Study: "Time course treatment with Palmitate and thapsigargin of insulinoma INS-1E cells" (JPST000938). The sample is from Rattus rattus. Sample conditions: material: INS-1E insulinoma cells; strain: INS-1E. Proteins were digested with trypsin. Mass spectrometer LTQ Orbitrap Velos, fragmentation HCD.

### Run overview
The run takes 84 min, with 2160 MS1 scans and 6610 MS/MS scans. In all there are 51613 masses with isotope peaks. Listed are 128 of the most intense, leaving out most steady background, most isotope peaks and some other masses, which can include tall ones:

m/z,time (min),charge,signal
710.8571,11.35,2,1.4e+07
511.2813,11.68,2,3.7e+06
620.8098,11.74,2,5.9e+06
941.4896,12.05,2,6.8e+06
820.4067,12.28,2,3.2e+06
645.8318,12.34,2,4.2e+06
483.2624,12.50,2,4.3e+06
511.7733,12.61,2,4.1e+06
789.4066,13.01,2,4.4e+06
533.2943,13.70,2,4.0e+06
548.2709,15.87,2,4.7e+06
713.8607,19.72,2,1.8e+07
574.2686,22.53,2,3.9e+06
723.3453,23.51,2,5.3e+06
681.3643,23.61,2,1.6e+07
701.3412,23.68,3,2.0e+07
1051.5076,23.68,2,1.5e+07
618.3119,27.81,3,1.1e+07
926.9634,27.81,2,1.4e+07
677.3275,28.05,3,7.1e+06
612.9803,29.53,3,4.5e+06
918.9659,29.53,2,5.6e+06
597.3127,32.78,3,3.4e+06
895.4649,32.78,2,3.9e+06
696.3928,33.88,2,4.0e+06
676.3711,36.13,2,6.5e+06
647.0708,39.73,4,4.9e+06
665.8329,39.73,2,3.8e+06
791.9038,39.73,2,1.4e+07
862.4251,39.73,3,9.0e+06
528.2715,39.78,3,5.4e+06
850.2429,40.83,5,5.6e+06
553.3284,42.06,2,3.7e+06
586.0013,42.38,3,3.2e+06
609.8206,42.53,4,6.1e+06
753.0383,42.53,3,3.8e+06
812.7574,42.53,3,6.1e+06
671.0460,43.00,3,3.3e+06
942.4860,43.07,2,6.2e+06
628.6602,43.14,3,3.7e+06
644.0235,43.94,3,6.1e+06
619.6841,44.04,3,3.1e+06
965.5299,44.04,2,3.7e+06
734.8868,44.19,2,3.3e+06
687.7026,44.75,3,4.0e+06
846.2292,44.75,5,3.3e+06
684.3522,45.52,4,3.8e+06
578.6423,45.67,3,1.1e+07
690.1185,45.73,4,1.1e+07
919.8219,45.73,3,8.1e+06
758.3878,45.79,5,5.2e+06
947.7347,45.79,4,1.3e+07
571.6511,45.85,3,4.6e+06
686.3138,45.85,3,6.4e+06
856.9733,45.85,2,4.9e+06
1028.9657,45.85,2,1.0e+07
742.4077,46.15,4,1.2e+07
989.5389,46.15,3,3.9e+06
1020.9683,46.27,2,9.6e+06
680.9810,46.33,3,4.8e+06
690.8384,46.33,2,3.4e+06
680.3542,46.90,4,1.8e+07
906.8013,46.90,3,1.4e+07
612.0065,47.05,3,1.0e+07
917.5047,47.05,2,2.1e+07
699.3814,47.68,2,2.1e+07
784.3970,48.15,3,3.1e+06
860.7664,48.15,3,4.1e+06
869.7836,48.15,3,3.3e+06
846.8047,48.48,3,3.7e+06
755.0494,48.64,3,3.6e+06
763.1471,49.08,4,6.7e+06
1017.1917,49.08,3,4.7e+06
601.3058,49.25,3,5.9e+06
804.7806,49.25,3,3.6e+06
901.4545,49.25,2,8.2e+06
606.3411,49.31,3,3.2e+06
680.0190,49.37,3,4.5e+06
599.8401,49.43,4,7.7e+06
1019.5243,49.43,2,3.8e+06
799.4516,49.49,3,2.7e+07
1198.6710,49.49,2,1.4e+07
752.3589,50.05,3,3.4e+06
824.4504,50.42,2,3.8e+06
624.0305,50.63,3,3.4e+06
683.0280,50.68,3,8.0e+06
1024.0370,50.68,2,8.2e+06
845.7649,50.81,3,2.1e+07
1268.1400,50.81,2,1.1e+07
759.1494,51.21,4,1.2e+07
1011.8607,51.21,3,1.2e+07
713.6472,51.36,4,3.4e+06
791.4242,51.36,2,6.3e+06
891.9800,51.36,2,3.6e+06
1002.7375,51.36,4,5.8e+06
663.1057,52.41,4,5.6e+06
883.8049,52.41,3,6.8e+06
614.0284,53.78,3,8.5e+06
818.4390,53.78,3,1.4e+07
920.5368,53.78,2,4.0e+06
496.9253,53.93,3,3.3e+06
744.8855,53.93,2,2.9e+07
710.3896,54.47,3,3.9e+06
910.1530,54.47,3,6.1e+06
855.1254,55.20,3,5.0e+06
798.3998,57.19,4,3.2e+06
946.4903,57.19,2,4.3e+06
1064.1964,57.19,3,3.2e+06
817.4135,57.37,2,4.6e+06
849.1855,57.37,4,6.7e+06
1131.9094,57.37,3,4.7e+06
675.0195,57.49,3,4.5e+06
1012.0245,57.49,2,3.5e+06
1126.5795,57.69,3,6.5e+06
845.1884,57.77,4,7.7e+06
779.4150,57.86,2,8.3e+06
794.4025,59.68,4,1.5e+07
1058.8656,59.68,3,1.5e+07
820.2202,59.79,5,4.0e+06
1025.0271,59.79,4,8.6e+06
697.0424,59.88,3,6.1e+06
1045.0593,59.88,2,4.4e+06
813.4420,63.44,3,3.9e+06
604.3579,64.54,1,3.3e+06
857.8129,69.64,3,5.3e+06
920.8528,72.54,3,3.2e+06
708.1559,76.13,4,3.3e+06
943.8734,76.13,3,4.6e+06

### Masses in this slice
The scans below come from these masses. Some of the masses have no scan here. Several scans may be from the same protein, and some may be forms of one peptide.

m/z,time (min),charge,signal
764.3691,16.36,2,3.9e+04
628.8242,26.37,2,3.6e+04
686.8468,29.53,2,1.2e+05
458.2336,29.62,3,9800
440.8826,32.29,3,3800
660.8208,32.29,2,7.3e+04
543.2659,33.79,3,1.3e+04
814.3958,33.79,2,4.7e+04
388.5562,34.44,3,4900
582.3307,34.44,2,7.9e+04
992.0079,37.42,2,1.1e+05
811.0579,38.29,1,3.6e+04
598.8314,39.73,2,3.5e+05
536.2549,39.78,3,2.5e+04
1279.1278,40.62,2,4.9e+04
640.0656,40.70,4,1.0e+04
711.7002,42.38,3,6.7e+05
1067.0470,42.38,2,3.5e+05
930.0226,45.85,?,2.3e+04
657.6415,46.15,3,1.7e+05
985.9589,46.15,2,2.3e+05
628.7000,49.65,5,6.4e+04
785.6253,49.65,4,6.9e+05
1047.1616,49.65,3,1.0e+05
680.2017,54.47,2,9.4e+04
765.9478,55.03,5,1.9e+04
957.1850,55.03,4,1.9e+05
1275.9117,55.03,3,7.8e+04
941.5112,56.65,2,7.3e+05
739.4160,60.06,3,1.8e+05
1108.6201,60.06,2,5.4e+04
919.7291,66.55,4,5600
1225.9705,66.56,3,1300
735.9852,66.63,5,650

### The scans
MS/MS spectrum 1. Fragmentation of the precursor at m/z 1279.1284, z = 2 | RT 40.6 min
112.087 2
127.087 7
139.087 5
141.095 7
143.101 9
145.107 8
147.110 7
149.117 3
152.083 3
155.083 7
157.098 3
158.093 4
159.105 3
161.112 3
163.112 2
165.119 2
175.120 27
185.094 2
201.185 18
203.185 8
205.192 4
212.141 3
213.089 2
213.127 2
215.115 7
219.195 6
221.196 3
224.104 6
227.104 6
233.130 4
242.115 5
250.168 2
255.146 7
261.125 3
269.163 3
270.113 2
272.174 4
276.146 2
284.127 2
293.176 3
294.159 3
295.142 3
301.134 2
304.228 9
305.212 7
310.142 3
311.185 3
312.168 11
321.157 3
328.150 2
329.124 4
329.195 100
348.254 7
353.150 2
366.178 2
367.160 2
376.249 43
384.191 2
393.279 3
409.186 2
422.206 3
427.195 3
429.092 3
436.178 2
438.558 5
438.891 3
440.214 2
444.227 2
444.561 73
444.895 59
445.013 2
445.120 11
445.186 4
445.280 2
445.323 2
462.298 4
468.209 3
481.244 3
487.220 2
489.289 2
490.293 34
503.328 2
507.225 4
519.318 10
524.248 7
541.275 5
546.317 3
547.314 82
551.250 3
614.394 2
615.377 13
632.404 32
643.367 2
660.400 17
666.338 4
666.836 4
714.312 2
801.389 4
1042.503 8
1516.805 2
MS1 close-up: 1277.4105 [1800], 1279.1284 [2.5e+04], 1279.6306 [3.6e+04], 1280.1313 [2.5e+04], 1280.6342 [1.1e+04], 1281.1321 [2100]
Fragment annotation: y3 at 329.20, b3 at 547.31, b1 at 376.25, b2 at 490.29, a4 at 632.40, y1 at 175.12, b4 at 660.40, y3-17 at 312.17, a3 at 519.32, y10 at 1042.50, y2-17 at 255.15, a1 at 348.25, whole tag at 305.21, y5-17 at 524.25, internal GP-28 at 127.09, internal GP at 155.08, internal PSG-18 at 224.10, internal PE at 227.10, internal PSG at 242.12, y5 at 541.28, a2 at 462.30, y7 at 801.39, y1-17 at 158.09, internal PY-28 at 233.13, y2 at 272.17, internal PET-18 at 310.14, internal PSGPE at 468.21, y4-17 at 427.20, y3-18 at 311.19, internal PS-28 at 157.10, internal PY at 261.13, internal PS at 185.09, y4 at 444.23, b4-17 at 643.37, internal GPE at 284.13, internal PD at 213.09, internal PDG at 270.11, internal PDGP at 367.16, imm(R-17) at 112.09, internal PET at 328.15
Interpretation: [iTRAQ8plex]-ANGLPSGPETASEPGSPYPDGPR
Probability: 99%

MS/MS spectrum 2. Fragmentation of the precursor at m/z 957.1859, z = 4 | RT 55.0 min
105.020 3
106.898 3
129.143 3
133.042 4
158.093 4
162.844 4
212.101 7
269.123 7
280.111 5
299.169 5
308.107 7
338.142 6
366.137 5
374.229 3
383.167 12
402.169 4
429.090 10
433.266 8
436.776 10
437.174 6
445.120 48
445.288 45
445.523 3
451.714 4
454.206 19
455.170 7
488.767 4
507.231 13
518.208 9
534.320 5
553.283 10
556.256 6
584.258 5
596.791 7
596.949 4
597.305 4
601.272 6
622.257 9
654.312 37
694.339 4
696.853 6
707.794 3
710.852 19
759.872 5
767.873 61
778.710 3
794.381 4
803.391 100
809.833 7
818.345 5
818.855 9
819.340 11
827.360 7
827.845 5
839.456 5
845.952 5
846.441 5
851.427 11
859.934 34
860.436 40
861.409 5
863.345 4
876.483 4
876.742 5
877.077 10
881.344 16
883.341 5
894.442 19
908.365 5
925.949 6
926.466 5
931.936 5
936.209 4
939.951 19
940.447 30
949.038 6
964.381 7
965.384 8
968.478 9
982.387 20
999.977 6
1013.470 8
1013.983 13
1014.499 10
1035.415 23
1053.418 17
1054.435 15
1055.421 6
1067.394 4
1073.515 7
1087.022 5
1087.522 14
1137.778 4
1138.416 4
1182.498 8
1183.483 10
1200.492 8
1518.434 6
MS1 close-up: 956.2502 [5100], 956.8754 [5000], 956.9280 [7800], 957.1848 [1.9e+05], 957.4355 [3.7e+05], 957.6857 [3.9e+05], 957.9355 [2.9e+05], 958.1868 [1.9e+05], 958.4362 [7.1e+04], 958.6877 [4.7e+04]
Fragment annotation: b12(2+) at 803.39, b11(2+) at 767.87, b13(2+)+i at 860.44, b9(2+) at 654.31, b13(2+) at 859.93, b14(2+)+i at 940.45, y10-18 at 1035.42, y9 at 982.39, b14(2+) at 939.95, b10(2+) at 710.85, internal PNGNA at 454.21, y10 at 1053.42, y8 at 881.34, y19(2+) at 1054.44, b7-18 at 1087.52, b15(2+)+i at 1013.98, y4 at 507.23, internal PNGN at 383.17, b13-17(2+) at 851.43, b15(2+)+2i at 1014.50, b7(2+) at 553.28, y11-17 at 1183.48, y5 at 622.26, y10-18(2+) at 518.21, y16-18(2+)+i at 818.86, y11-18 at 1182.50, b15(2+) at 1013.47, y11 at 1200.49, y9-17 at 965.38, b1 at 433.27, internal C[Carbamidomethyl]FF at 455.17, y9-18 at 964.38, internal PNG at 269.12, y16(2+) at 827.36, internal PN at 212.10, internal C[Carbamidomethyl]F at 308.11, b8(2+) at 596.79, internal PNGNAF at 601.27, b16(2+) at 1087.02, internal C[Carbamidomethyl]F-28 at 280.11, b2 at 534.32, internal INA at 299.17, y16-18(2+) at 818.35, b5 at 839.46, y8-18 at 863.35, b12-18(2+) at 794.38, b6(2+) at 488.77, imm(C(cam)) at 133.04, y1-17 at 158.09
Interpretation: [iTRAQ8plex]-QTFTGHESDINAIC[Carbamidomethyl]FFPNGNAFATGSDDATC[Carbamidomethyl]R
Probability: 99%

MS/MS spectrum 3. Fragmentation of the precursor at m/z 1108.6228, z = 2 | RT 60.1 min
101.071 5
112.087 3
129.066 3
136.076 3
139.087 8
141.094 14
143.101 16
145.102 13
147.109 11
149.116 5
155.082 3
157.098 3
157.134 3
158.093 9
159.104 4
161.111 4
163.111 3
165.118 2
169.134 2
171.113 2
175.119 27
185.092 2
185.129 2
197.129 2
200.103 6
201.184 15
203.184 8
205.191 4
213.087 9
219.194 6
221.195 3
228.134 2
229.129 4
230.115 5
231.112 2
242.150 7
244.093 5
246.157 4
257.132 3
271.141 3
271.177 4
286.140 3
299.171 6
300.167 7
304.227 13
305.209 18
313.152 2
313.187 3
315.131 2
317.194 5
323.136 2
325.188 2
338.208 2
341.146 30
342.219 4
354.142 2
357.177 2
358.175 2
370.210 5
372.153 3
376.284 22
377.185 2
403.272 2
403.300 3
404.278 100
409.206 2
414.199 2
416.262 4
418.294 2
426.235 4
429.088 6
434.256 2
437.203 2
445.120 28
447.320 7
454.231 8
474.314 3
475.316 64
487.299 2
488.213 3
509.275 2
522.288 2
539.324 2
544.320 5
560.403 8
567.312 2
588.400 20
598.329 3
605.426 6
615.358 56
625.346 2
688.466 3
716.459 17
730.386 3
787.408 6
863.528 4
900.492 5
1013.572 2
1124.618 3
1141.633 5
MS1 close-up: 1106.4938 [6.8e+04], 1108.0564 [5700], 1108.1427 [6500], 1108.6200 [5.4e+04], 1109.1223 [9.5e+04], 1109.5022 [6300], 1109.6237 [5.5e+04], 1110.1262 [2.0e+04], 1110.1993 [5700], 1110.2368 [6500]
Fragment annotation: b1 at 404.28, b2 at 475.32, y7 at 615.36, internal PDQ at 341.15, y1 at 175.12, a1 at 376.28, b3 at 588.40, whole tag at 305.21, b4 at 716.46, y1-17 at 158.09, internal PD at 213.09, internal PDQL at 454.23, a3 at 560.40, a2 at 447.32, internal LQ at 242.15, y3-17 at 300.17, internal AGA at 200.10, y9 at 787.41, internal AGAV at 299.17, imm(Q) at 101.07, y6 at 544.32, y3 at 317.19, y10 at 900.49, internal DQ at 244.09, y12 at 1141.63, b5 at 863.53, y2-17 at 229.13, y2 at 246.16, y4 at 416.26, internal QFPD at 488.21, internal LGD at 286.14, y12-17 at 1124.62, imm(R-17) at 112.09, internal AL-28 at 157.13, a4 at 688.47, internal ALQ at 313.19, y7-17 at 598.33, internal AG at 129.07, y8 at 730.39, internal LG at 171.11, y5 at 487.30, internal DQL at 357.18, internal GAV at 228.13, internal DAGA at 315.13, internal PD-28 at 185.09, internal PDQLL at 567.31, internal AL at 185.13, y11 at 1013.57
Interpretation: [iTRAQ8plex]-VALQFPDQLLGDAGAVAAR
Probability: 99%

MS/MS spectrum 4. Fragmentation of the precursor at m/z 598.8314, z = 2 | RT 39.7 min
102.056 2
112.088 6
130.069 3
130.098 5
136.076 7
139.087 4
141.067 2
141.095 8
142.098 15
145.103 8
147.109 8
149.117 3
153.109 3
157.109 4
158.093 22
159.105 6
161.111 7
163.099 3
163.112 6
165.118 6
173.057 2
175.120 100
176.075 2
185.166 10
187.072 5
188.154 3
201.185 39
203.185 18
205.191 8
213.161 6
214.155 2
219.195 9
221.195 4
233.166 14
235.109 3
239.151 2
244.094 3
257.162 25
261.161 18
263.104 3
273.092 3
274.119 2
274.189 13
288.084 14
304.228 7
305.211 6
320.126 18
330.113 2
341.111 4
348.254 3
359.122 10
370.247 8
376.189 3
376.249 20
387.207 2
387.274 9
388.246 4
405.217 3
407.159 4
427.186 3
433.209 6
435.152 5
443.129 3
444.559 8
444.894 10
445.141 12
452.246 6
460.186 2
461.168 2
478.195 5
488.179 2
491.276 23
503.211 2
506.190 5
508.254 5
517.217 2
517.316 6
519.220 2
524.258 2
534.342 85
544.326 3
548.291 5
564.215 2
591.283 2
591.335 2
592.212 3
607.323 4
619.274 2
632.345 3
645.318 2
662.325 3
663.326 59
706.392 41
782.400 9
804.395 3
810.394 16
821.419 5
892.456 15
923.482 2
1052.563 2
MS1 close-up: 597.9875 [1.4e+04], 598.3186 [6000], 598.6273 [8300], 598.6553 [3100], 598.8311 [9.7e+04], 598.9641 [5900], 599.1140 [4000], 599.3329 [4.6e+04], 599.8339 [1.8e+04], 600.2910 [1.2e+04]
Fragment annotation: y1 at 175.12, y4 at 534.34, b4 at 663.33, y6 at 706.39, y2-17 at 257.16, b2 at 491.28, y1-17 at 158.09, b1 at 376.25, internal FL at 261.16, internal GDF at 320.13, b5 at 810.39, internal DGD at 288.08, internal FL-28 at 233.17, y2 at 274.19, internal LV-28 at 185.17, a5 at 782.40, y3 at 387.27, y3-17 at 370.25, y4-17 at 517.32, internal GDFL at 433.21, imm(R-17) at 112.09, internal LV at 213.16, whole tag at 305.21, internal DGDF at 435.15, y7 at 821.42, y1-18 at 157.11, internal DF at 263.10, internal DF-28 at 235.11, a1 at 348.25, y7-17 at 804.40, y5-17 at 632.35, internal DFL at 376.19, internal DG at 173.06, b4-18 at 645.32, b6 at 923.48
Interpretation: [iTRAQ8plex]-ADGDFLVR
Probability: 99%

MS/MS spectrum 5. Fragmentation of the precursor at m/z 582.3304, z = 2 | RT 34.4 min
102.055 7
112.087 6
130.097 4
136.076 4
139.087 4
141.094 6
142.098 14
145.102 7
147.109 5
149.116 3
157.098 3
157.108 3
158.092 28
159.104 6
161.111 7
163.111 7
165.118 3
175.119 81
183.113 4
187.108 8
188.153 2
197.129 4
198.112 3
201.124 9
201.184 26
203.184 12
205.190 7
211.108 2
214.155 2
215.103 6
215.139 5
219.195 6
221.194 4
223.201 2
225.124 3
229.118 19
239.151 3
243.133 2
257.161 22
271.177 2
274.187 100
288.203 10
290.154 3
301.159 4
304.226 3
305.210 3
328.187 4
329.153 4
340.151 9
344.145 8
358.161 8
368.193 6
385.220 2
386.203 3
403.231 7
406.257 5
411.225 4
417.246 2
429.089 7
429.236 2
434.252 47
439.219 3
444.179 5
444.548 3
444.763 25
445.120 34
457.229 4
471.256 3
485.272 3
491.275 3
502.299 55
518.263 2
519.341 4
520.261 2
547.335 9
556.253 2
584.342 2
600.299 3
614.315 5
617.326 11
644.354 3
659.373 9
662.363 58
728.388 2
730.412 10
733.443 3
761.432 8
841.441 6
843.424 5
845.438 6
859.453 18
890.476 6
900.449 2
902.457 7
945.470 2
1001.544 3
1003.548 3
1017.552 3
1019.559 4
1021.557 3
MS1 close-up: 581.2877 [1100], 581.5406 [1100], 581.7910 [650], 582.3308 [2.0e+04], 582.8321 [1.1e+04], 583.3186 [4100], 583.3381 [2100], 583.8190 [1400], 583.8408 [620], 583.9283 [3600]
Fragment annotation: y2 at 274.19, y1 at 175.12, b3 at 662.36, y4 at 502.30, b1 at 434.25, y1-17 at 158.09, y2-17 at 257.16, internal ID at 229.12, y5 at 617.33, y6 at 730.41, b2 at 547.34, internal ID-28 at 201.12, internal DV-28 at 187.11, b4 at 761.43, internal DVE at 344.15, imm(E) at 102.06, y3 at 403.23, imm(R-17) at 112.09, internal DV at 215.10, b5 at 890.48, a1 at 406.26, internal IDVE at 457.23, a2 at 519.34, internal IDV at 328.19, y3-17 at 386.20, y5-17 at 600.30, y1-18 at 157.11, whole tag at 305.21, y4-17 at 485.27, b3-18 at 644.35, a4 at 733.44, y3-18 at 385.22
Interpretation: [iTRAQ8plex]-EIDVEVR
Probability: 99%

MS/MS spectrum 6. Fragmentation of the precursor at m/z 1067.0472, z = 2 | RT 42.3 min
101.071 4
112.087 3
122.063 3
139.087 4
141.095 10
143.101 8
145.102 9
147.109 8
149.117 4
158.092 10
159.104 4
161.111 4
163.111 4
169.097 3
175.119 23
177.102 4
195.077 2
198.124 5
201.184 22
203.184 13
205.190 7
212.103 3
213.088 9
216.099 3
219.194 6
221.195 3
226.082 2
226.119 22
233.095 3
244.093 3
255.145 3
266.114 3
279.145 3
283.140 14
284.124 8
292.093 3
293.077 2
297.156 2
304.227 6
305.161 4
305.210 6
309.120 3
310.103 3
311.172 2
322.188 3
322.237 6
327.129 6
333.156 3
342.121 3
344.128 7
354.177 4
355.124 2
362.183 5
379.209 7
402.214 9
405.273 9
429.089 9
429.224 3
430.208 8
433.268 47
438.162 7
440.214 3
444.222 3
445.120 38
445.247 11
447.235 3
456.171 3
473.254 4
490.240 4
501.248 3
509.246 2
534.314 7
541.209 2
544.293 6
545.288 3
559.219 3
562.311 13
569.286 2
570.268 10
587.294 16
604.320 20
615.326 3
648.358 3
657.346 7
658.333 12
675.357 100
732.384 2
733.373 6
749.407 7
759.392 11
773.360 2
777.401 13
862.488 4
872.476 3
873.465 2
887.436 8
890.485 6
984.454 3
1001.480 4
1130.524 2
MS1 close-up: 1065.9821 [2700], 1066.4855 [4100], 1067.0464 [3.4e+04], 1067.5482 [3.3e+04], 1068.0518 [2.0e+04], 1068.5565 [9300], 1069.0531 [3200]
Fragment annotation: y6 at 675.36, b1 at 433.27, y1 at 175.12, internal PQ at 226.12, y5 at 604.32, y5-17 at 587.29, internal PQG at 283.14, b2 at 562.31, b4 at 777.40, b4-18 at 759.39, y1-17 at 158.09, a1 at 405.27, internal PD at 213.09, internal PQGF at 430.21, internal PDA at 284.12, y8 at 887.44, a2 at 534.31, a4 at 749.41, y3 at 379.21, b5 at 890.49, internal NPD at 327.13, whole tag at 305.21, y3-17 at 362.18, internal PQ-28 at 198.12, y4-17 at 490.24, internal APQG at 354.18, y9 at 1001.48, y2-17 at 305.16, imm(Q) at 101.07, a5 at 862.49, y2 at 322.19, imm(R-17) at 112.09, internal QGF at 333.16, internal NP at 212.10, y8(2+) at 444.22, y9-17 at 984.45, a3 at 648.36, b5-18 at 872.48, internal ENPD at 456.17, internal AP at 169.10, b2-17 at 545.29, internal EN at 244.09, internal NT at 216.10, y9(2+) at 501.25, y7-17 at 773.36, internal APQ at 297.16, b5-17 at 873.47, internal EN-18 at 226.08, y10 at 1130.52
Interpretation: [iTRAQ8plex]-QENTIIENPDAPQGFR
Probability: 99%

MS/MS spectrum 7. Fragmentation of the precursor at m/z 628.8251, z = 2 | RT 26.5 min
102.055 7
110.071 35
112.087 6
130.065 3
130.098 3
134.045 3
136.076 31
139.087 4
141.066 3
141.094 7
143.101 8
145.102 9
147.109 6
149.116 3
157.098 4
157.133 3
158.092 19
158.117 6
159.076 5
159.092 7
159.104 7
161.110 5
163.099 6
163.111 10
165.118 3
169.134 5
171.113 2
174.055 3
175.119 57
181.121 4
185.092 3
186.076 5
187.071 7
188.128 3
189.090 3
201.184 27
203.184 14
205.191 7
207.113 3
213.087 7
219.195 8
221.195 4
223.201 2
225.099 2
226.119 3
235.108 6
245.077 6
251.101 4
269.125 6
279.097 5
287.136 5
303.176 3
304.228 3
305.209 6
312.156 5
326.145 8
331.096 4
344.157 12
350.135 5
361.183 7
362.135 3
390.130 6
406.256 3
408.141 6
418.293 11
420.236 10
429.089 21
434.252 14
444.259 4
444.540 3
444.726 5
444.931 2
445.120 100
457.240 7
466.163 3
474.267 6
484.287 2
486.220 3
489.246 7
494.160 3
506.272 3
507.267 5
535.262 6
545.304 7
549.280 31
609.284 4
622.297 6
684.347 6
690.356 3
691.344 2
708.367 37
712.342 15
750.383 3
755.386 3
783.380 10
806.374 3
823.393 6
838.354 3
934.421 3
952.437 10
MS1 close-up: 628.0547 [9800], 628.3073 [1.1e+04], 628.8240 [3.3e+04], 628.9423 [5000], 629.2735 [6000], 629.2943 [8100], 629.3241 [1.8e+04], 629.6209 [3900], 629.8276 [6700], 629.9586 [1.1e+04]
Fragment annotation: y1 at 175.12, y6 at 708.37, imm(Y) at 136.08, b2 at 549.28, y1-17 at 158.09, b3 at 712.34, b1 at 434.25, y3-17 at 344.16, b4 at 783.38, y4-17 at 457.24, imm(E) at 102.06, y3 at 361.18, y5 at 545.30, imm(R-17) at 112.09, y4 at 474.27, y7 at 823.39, whole tag at 305.21, a3 at 684.35, y2-17 at 287.14, internal DYA at 350.14, a4 at 755.39, y7-17 at 806.37, a1 at 406.26, y6-18 at 690.36, y6-17 at 691.34
Interpretation: [iTRAQ8plex]-EDYALGER
Probability: 99%

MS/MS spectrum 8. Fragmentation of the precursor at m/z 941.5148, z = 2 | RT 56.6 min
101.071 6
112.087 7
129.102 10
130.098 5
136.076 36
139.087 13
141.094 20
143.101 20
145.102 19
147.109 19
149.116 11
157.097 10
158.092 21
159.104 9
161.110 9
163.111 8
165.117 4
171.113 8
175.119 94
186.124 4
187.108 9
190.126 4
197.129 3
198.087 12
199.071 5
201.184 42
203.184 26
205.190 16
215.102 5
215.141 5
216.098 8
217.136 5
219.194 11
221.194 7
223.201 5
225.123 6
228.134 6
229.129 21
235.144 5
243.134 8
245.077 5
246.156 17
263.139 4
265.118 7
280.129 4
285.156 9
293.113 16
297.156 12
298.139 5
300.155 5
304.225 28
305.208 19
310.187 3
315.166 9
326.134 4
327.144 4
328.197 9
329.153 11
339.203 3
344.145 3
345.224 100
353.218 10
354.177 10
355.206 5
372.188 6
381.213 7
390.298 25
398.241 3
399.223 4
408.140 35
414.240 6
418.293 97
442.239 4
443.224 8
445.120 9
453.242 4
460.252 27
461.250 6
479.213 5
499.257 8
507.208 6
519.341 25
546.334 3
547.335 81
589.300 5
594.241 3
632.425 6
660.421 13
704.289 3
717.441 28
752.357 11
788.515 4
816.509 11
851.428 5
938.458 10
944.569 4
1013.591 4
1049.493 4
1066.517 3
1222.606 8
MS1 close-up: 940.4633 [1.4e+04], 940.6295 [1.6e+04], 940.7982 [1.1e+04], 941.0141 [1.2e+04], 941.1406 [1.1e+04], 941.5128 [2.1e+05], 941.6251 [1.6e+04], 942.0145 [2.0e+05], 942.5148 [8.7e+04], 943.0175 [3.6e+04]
Fragment annotation: y3 at 345.22, b1 at 418.29, y1 at 175.12, b2 at 547.34, imm(Y) at 136.08, internal YED at 408.14, b4 at 717.44, y4 at 460.25, a2 at 519.34, a1 at 390.30, y2-17 at 229.13, y1-17 at 158.09, whole tag at 305.21, y2 at 246.16, internal YE at 293.11, b3 at 660.42, internal QS-18 at 198.09, internal VQS-18 at 297.16, b5 at 816.51, y6 at 752.36, internal GV-28 at 129.10, internal GV at 157.10, y8 at 938.46, internal SV at 187.11, internal GVQ at 285.16, internal VQS at 315.17, y3-17 at 328.20, internal IG at 171.11, internal EI at 243.13, y4-17 at 443.22, internal QS at 216.10, y11 at 1222.61, internal YE-28 at 265.12, imm(R-17) at 112.09, y4+i at 461.25, internal GVQS at 372.19, imm(Q) at 101.07, internal EI-18 at 225.12, a3 at 632.43, internal VQSV at 414.24, internal VQ at 228.13, internal VYED at 507.21, y5 at 589.30, internal SVYE at 479.21, internal VY-28 at 235.14, internal ED at 245.08, y7 at 851.43, internal DV at 215.10, internal EIG at 300.16, internal EI-28 at 215.14, internal EIGV at 399.22, a5 at 788.52, b7-18 at 1013.59, y9-17 at 1049.49, y4-18 at 442.24, internal VY at 263.14, b6 at 944.57, internal EDV-18 at 326.13, y9 at 1066.52, internal IGVQ at 398.24, internal EDV at 344.15
Interpretation: [iTRAQ8plex]-LEIGVQSVYEDVAR
Probability: 99%

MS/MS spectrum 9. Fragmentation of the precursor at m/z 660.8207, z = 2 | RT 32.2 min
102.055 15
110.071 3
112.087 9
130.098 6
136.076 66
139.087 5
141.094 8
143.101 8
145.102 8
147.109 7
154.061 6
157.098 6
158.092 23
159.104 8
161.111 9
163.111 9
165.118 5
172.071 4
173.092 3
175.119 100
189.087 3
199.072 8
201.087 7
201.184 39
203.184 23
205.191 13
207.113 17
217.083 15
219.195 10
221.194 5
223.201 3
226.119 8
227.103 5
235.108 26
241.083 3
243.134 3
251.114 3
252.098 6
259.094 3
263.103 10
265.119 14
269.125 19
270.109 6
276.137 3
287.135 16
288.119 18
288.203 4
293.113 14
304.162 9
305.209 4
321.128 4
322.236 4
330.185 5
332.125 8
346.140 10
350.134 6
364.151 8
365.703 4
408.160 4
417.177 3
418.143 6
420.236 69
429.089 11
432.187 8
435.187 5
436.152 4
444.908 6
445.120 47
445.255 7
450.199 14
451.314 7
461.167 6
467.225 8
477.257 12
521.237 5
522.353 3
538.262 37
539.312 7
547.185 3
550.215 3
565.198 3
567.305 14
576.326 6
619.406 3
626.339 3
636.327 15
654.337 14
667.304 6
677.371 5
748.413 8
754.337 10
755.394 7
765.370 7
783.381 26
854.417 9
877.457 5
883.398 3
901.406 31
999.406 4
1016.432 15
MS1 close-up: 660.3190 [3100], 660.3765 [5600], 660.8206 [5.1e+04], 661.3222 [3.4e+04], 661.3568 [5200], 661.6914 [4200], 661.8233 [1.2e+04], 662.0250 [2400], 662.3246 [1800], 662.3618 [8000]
Fragment annotation: y1 at 175.12, b1 at 420.24, imm(Y) at 136.08, y4 at 538.26, y7 at 901.41, internal FS at 235.11, b4 at 783.38, y1-17 at 158.09, internal SEA at 288.12, internal FS-28 at 207.11, y2-17 at 287.14, internal SE at 217.08, imm(E) at 102.06, b3-18 at 636.33, y3-17 at 450.20, internal YE at 293.11, b2 at 567.31, internal YE-28 at 265.12, b3 at 654.34, internal FSE-18 at 346.14, y6 at 754.34, imm(R-17) at 112.09, y2 at 304.16, b5 at 854.42, y3 at 467.23, internal SE-18 at 199.07, internal FSE at 364.15, b4-18 at 765.37, a4 at 755.39, internal EA at 201.09, a2 at 539.31, internal SEA-18 at 270.11, y5 at 667.30, y4-17 at 521.24, internal FSEA at 435.19, whole tag at 305.21, a3 at 626.34, internal SE-28 at 189.09, internal EA-28 at 173.09, y7-18 at 883.40
Interpretation: [iTRAQ8plex]-DFSEAYER
Probability: 99%

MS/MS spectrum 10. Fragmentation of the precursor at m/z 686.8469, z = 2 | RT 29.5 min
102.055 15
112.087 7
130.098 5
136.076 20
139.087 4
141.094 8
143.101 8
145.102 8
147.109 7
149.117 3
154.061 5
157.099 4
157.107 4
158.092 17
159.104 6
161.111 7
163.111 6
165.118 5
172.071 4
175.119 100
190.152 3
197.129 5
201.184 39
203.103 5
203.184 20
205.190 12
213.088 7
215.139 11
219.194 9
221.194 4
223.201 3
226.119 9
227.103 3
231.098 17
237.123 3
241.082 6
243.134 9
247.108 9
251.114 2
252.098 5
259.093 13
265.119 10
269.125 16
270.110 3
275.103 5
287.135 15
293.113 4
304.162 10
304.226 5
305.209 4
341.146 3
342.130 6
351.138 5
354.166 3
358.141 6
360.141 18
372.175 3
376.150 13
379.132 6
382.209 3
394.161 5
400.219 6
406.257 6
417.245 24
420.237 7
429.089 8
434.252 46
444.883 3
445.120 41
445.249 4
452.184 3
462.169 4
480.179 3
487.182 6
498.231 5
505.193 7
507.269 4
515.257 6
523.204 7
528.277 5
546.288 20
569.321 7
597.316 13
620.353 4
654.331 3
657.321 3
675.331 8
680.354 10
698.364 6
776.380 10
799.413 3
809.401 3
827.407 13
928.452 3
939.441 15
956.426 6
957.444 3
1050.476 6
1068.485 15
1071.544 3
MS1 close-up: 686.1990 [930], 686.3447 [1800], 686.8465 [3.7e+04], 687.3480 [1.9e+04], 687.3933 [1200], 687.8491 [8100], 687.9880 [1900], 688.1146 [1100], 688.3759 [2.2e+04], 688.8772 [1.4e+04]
Fragment annotation: y1 at 175.12, b1 at 434.25, y3 at 417.25, y4 at 546.29, imm(Y) at 136.08, internal TEE at 360.14, y1-17 at 158.09, y7 at 939.44, imm(E) at 102.06, y2-17 at 287.14, internal YTE-18 at 376.15, b4 at 827.41, b2 at 597.32, y2 at 304.16, y6 at 776.38, b3-18 at 680.35, y5 at 675.33, imm(R-17) at 112.09, a2 at 569.32, internal YTEE at 523.20, b3 at 698.36, y3-17 at 400.22, a1 at 406.26, internal TEE-18 at 342.13, y4-18 at 528.28, internal YTE at 394.16, y1-18 at 157.11, whole tag at 305.21, a4 at 799.41, internal EEI-18 at 354.17, y5-18 at 657.32, internal EEI at 372.18, b4-18 at 809.40
Interpretation: [iTRAQ8plex]-EYTEEIER
Probability: 99%

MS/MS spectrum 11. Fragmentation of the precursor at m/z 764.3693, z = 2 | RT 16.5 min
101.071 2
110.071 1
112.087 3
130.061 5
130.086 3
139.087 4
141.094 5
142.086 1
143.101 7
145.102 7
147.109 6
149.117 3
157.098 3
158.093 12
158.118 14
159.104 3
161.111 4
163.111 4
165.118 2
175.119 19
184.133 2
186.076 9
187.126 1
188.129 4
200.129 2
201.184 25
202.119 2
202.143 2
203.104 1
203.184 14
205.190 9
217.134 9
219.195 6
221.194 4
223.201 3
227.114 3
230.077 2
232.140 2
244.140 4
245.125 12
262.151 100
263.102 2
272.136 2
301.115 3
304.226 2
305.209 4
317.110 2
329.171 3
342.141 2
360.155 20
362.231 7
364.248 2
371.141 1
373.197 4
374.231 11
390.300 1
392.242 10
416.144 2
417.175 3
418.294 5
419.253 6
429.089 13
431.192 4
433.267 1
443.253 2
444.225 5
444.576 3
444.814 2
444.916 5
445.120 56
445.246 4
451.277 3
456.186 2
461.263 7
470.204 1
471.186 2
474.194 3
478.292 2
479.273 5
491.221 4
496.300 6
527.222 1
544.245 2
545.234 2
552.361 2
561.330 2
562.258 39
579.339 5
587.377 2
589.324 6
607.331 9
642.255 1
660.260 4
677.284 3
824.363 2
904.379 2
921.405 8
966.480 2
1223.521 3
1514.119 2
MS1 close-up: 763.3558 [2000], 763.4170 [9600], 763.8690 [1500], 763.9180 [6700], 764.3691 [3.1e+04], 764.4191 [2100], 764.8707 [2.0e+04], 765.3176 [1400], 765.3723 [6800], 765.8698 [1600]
Fragment annotation: y2 at 262.15, y6 at 562.26, y3-17 at 360.16, y1 at 175.12, y1-17 at 158.09, y2-17 at 245.13, b1 at 392.24, b3 at 607.33, y9 at 921.41, b2-18 at 461.26, b3-18 at 589.32, b2 at 479.27, a3 at 579.34, whole tag at 305.21, y7-17 at 660.26, internal PFDA at 431.19, y5 at 491.22, y2-18 at 244.14, imm(R-17) at 112.09, internal DAGG at 301.12, y7 at 677.28, a2 at 451.28, y5-17 at 474.19, y4-17 at 417.18, y6-17 at 545.23, imm(Q) at 101.07, internal GGD at 230.08, internal FD at 263.10, y8 at 824.36, a1 at 364.25, b6 at 966.48, y9-17 at 904.38, y6-18 at 544.25, internal GGDS at 317.11
Interpretation: [iTRAQ8plex]-SSQPFDAGGDSR
Probability: 99%

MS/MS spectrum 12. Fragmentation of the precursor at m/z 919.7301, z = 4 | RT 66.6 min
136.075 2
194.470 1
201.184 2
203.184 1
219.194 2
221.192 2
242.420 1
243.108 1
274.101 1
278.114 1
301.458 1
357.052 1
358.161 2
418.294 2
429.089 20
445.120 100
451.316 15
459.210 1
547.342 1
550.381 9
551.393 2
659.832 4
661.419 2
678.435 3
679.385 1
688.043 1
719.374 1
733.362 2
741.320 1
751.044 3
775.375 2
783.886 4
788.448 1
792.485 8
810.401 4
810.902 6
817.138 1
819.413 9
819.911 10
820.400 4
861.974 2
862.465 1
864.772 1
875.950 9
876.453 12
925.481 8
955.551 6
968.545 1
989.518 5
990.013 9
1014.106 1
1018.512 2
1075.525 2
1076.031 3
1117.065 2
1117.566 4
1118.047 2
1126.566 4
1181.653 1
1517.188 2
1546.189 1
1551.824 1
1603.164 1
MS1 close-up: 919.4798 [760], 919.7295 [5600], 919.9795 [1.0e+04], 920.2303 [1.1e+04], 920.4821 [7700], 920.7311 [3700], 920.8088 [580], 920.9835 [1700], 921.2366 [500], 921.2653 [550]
Fragment annotation: y1 at 451.32, b12(2+)+i at 876.45, b11(2+)+i at 819.91, b11(2+) at 819.41, b12(2+) at 875.95, b14(2+)+i at 990.01, y2 at 550.38, b13(2+) at 925.48, y4 at 792.49, b11-17(2+) at 810.90, y5 at 955.55, b14(2+) at 989.52, b17-17(2+) at 1117.57, b8(2+) at 659.83, b11(2+)+2i at 820.40, b11-18(2+) at 810.40, b10(2+) at 783.89, b16(2+)+i at 1076.03, y3 at 678.44, imm(Y) at 136.08, y3-17 at 661.42, b9(2+) at 733.36, b1 at 418.29, b10-17(2+) at 775.38, b17-18(2+) at 1117.07, y2+i at 551.39, internal LED at 358.16, b16(2+) at 1075.53, internal GDT at 274.10, internal DTLE at 459.21, b2 at 547.34
Interpretation: [iTRAQ8plex]-LEQEFTEHFTAIVQGDTLEDIYNQVK[iTRAQ8plex]
Probability: 99%

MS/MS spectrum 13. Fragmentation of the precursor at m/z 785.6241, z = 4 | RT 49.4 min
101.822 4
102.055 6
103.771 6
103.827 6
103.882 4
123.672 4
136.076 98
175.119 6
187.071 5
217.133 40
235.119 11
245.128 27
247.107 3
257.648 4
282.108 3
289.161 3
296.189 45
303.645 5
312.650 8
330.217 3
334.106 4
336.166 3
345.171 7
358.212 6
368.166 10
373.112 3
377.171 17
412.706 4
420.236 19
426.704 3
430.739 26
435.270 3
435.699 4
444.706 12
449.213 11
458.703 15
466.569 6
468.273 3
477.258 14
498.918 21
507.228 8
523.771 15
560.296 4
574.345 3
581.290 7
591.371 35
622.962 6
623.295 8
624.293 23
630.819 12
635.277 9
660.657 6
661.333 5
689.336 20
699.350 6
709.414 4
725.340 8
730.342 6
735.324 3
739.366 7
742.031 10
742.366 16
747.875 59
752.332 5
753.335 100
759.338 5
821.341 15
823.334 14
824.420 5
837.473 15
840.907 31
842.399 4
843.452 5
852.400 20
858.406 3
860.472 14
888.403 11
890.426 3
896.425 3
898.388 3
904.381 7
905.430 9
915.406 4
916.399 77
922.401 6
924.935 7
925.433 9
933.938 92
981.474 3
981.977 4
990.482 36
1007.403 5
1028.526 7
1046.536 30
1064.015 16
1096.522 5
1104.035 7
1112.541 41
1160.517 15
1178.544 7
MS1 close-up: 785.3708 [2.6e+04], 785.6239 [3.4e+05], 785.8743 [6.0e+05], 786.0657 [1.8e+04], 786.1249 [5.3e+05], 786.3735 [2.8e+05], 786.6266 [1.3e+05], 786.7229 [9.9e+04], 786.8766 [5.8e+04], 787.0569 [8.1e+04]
Fragment annotation: b4 at 753.34, imm(Y) at 136.08, y17(2+) at 933.94, b5 at 916.40, y13(2+) at 747.88, y4(2+) at 296.19, y20(2+) at 1112.54, internal PF-28 at 217.13, y18(2+) at 990.48, y4 at 591.37, y15(2+) at 840.91, y9 at 1046.54, internal PF at 245.13, y7(2+) at 430.74, b3 at 624.29, y13(3+) at 498.92, b5-64 at 852.40, b4-64 at 689.34, b1 at 420.24, y20(3+)+i at 742.37, y19(2+) at 1064.02, b7 at 1160.52, y9(2+) at 523.77, b2 at 477.26, y7 at 860.47, y11(2+) at 630.82, internal PHVD at 449.21, y23(3+) at 888.40, internal PH at 235.12, y20(3+) at 742.03, y16(2+) at 905.43, internal PHVDGE at 635.28, y17-17(2+) at 925.43, y17(3+)+i at 623.30, a4 at 725.34, y10(2+) at 581.29, y20-17(2+) at 1104.04, y13-17(2+) at 739.37, y17-18(2+) at 924.94, y9-18 at 1028.53, imm(E) at 102.06, y12(3+) at 466.57, y1 at 175.12, y18(3+) at 660.66, internal PFI at 358.21, y12(2+) at 699.35, y17(3+) at 622.96, y7-17 at 843.45, b7-64 at 1096.52, internal GE at 187.07, y18-18(2+)+i at 981.98, internal GM[Oxidation]E at 334.11, b3-64 at 560.30, y16-18(2+) at 896.43, b5-18 at 898.39, y18-18(2+) at 981.47, y4-17 at 574.35, b4-18 at 735.32
Interpretation: [iTRAQ8plex]-DGM[Oxidation]EYPFIGEGEPHVDGEPGDLRFR
Probability: 99%

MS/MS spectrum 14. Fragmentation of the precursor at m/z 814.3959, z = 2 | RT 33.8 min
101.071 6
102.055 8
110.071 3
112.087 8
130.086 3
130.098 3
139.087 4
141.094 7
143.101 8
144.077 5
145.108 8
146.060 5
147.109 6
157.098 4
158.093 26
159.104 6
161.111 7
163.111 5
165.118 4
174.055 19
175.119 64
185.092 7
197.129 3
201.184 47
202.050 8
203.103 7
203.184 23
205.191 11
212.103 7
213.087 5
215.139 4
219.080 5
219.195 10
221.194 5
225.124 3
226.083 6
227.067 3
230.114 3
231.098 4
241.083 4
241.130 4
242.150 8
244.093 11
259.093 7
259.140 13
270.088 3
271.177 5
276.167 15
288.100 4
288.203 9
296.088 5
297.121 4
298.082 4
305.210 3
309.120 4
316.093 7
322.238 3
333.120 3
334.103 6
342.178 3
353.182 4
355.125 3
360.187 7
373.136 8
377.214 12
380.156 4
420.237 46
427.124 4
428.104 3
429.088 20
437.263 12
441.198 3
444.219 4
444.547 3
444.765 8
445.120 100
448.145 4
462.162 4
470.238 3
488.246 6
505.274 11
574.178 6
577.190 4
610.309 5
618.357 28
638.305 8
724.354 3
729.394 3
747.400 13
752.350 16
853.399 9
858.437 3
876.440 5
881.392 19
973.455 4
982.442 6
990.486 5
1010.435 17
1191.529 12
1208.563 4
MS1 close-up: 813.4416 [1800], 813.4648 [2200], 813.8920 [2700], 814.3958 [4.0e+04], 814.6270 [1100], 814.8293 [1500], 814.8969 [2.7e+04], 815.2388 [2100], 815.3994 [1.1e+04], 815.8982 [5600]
Fragment annotation: y1 at 175.12, b1 at 420.24, y5 at 618.36, y1-17 at 158.09, b4 at 881.39, b5 at 1010.44, b3 at 752.35, y2 at 276.17, y6 at 747.40, y2-17 at 259.14, y9-17 at 1191.53, y3 at 377.21, y4 at 505.27, a4 at 853.40, imm(E) at 102.06, internal NEE at 373.14, b2 at 638.31, imm(R-17) at 112.09, y3-17 at 360.19, y4-17 at 488.25, a5 at 982.44, imm(Q) at 101.07, y7 at 876.44, y8 at 990.49, a2 at 610.31, y8-17 at 973.46, internal W[Dioxidation]NE at 462.16, y9 at 1208.56, internal NEE-18 at 355.13, whole tag at 305.21, y6-18 at 729.39, a3 at 724.35, y7-18 at 858.44
Interpretation: [iTRAQ8plex]-DW[Dioxidation]NEELQTTR
Probability: 90%

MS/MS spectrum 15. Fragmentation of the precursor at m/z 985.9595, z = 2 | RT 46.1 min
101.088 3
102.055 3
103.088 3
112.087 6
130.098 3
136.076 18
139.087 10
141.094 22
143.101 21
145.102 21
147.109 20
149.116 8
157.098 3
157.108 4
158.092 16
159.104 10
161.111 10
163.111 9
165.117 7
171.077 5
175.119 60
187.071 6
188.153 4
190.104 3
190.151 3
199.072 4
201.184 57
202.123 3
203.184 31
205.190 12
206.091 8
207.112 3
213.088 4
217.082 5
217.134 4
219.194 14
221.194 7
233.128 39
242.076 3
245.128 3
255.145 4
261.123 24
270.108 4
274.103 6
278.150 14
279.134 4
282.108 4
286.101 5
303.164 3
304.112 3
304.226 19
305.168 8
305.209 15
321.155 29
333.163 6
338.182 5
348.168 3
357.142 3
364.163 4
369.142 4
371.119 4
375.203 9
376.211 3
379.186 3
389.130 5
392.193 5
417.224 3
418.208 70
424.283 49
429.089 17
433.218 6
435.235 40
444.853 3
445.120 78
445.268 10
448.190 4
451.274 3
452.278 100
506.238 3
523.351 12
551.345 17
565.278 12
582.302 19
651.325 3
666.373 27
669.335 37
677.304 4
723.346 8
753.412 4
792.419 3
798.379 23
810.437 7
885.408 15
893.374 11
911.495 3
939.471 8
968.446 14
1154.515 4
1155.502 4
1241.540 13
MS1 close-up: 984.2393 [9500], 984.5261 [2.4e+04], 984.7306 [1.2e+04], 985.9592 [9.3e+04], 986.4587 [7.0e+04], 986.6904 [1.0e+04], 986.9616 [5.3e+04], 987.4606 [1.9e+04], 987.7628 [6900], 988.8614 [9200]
Fragment annotation: b1 at 452.28, y3-17 at 418.21, y1 at 175.12, a1 at 424.28, y3 at 435.24, internal PY-28 at 233.13, y5 at 669.34, y2-17 at 321.16, b3 at 666.37, internal PY at 261.12, y6 at 798.38, y4 at 582.30, imm(Y) at 136.08, b2 at 551.35, y1-17 at 158.09, y7 at 885.41, whole tag at 305.21, y8-64 at 968.45, y11-64 at 1241.54, y4-17 at 565.28, a2 at 523.35, b6 at 939.47, b5 at 810.44, internal GE at 187.07, imm(R-17) at 112.09, internal SGE at 274.10, internal SE at 217.08, y2 at 338.18, internal DSGE at 389.13, internal SES-18 at 286.10, internal SE-18 at 199.07, b4 at 753.41, y1-18 at 157.11, y10-64+i at 1155.50, internal FP-28 at 217.13, y10-64 at 1154.52, imm(E) at 102.06, y5-18 at 651.33, y3-18 at 417.22, internal FP at 245.13, internal SES at 304.11, b5-18 at 792.42
Interpretation: [iTRAQ8plex]-FVDSGEM[Oxidation]SESFPYR
Probability: 99%

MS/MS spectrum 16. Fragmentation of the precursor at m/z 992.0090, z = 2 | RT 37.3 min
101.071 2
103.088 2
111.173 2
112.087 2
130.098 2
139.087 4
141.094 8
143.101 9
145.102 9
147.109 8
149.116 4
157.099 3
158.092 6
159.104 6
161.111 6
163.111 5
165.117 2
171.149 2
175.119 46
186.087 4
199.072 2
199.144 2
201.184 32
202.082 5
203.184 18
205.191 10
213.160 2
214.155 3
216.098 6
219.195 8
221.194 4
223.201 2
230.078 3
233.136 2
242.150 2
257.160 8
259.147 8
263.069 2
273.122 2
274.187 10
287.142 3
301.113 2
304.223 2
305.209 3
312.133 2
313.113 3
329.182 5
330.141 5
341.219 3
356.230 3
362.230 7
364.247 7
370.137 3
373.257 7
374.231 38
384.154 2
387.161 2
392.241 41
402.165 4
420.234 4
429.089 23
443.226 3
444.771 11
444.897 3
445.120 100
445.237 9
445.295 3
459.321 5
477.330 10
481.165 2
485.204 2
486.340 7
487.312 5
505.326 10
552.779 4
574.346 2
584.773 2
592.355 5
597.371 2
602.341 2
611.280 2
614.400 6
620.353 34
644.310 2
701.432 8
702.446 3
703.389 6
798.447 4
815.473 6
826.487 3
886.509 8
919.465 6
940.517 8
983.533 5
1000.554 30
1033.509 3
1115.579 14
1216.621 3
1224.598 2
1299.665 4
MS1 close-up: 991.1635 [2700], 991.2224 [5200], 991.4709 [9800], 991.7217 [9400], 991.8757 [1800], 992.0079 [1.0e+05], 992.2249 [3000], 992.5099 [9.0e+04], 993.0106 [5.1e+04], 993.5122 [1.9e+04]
Fragment annotation: y1 at 175.12, b1 at 392.24, b3 at 620.35, y9 at 1000.55, y10 at 1115.58, y2 at 274.19, a2 at 477.33, b2 at 505.33, y2-17 at 257.16, y6 at 701.43, y8 at 886.51, y3 at 373.26, y4 at 486.34, a1 at 364.25, y1-17 at 158.09, b6-64 at 919.47, y5 at 614.40, b4-64 at 703.39, y7 at 815.47, a3 at 592.36, b2-18 at 487.31, internal SQL at 329.18, internal NSQ at 330.14, internal TDNA at 402.17, y7-17 at 798.45, y12-64 at 1299.67, internal NSQL at 443.23, y11 at 1216.62, whole tag at 305.21, y6+i at 702.45, b7-64 at 1033.51, internal QLV at 341.22, y3-17 at 356.23, internal NSQ-18 at 312.13, imm(R-17) at 112.09, b3-18 at 602.34, imm(Q) at 101.07, y5-17 at 597.37, internal ANS at 273.12, internal DNA at 301.11, internal NANS at 387.16
Interpretation: [iTRAQ8plex]-SLDM[Oxidation]TDNANSQLVVR
Probability: 99%

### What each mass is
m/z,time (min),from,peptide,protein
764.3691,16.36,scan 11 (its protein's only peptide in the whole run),[iTRAQ8plex]-SSQPFDAGGDSR,Fhdc1 (rests on one peptide)
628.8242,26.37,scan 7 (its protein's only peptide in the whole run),[iTRAQ8plex]-EDYALGER,Rnf126 (rests on one peptide)
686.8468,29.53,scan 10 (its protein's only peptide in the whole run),[iTRAQ8plex]-EYTEEIER,Kif11 (rests on one peptide)
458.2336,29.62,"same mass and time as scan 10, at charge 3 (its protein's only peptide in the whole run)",[iTRAQ8plex]-EYTEEIER,Kif11 (rests on one peptide)
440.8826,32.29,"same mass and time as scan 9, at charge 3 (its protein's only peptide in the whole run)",[iTRAQ8plex]-DFSEAYER,Hexim2 (rests on one peptide)
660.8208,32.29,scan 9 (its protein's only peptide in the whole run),[iTRAQ8plex]-DFSEAYER,Hexim2 (rests on one peptide)
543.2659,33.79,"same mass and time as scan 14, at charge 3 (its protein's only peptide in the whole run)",[iTRAQ8plex]-DW[Dioxidation]NEELQTTR,Cluh (rests on one peptide)
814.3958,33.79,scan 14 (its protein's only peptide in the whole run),[iTRAQ8plex]-DW[Dioxidation]NEELQTTR,Cluh (rests on one peptide)
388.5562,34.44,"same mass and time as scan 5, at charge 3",[iTRAQ8plex]-EIDVEVR,Pdha1
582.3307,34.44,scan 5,[iTRAQ8plex]-EIDVEVR,Pdha1
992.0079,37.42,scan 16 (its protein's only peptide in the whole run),[iTRAQ8plex]-SLDM[Oxidation]TDNANSQLVVR,Arhgef7 (rests on one peptide)
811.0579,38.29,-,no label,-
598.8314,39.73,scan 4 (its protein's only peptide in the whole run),[iTRAQ8plex]-ADGDFLVR,Shc2 (rests on one peptide)
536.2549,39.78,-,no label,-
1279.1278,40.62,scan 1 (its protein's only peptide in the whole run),[iTRAQ8plex]-ANGLPSGPETASEPGSPYPDGPR,Plekha6 (rests on one peptide)
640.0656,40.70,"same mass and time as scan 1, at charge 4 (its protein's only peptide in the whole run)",[iTRAQ8plex]-ANGLPSGPETASEPGSPYPDGPR,Plekha6 (rests on one peptide)
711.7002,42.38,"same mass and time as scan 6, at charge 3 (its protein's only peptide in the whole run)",[iTRAQ8plex]-QENTIIENPDAPQGFR,Arfgef3 (rests on one peptide)
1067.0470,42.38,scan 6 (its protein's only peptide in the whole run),[iTRAQ8plex]-QENTIIENPDAPQGFR,Arfgef3 (rests on one peptide)
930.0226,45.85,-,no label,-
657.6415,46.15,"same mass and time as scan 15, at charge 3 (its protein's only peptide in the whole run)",[iTRAQ8plex]-FVDSGEM[Oxidation]SESFPYR,Crebbp (rests on one peptide)
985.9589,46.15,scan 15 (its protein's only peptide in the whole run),[iTRAQ8plex]-FVDSGEM[Oxidation]SESFPYR,Crebbp (rests on one peptide)
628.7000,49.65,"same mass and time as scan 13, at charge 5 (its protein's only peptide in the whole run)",[iTRAQ8plex]-DGM[Oxidation]EYPFIGEGEPHVDGEPGDLRFR,Dnajb11 (rests on one peptide)
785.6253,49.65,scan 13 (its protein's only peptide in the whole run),[iTRAQ8plex]-DGM[Oxidation]EYPFIGEGEPHVDGEPGDLRFR,Dnajb11 (rests on one peptide)
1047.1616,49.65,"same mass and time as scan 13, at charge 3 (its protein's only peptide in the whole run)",[iTRAQ8plex]-DGM[Oxidation]EYPFIGEGEPHVDGEPGDLRFR,Dnajb11 (rests on one peptide)
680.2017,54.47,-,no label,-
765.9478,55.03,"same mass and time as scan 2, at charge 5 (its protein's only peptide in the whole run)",[iTRAQ8plex]-QTFTGHESDINAIC[Carbamidomethyl]FFPNGNAFATGSDDATC[Carbamidomethyl]R,Gnb1 (rests on one peptide)
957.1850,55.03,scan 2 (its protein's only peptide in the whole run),[iTRAQ8plex]-QTFTGHESDINAIC[Carbamidomethyl]FFPNGNAFATGSDDATC[Carbamidomethyl]R,Gnb1 (rests on one peptide)
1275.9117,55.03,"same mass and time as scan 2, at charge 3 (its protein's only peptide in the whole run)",[iTRAQ8plex]-QTFTGHESDINAIC[Carbamidomethyl]FFPNGNAFATGSDDATC[Carbamidomethyl]R,Gnb1 (rests on one peptide)
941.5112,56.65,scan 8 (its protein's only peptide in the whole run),[iTRAQ8plex]-LEIGVQSVYEDVAR,Elp3 (rests on one peptide)
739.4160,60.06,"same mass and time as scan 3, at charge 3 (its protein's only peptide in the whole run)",[iTRAQ8plex]-VALQFPDQLLGDAGAVAAR,Dph2 (rests on one peptide)
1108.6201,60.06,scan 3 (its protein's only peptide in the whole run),[iTRAQ8plex]-VALQFPDQLLGDAGAVAAR,Dph2 (rests on one peptide)
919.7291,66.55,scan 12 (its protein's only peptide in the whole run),[iTRAQ8plex]-LEQEFTEHFTAIVQGDTLEDIYNQVK[iTRAQ8plex],Dlg1 (rests on one peptide)
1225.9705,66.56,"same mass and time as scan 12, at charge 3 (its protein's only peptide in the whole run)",[iTRAQ8plex]-LEQEFTEHFTAIVQGDTLEDIYNQVK[iTRAQ8plex],Dlg1 (rests on one peptide)
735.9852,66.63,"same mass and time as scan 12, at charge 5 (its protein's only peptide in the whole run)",[iTRAQ8plex]-LEQEFTEHFTAIVQGDTLEDIYNQVK[iTRAQ8plex],Dlg1 (rests on one peptide)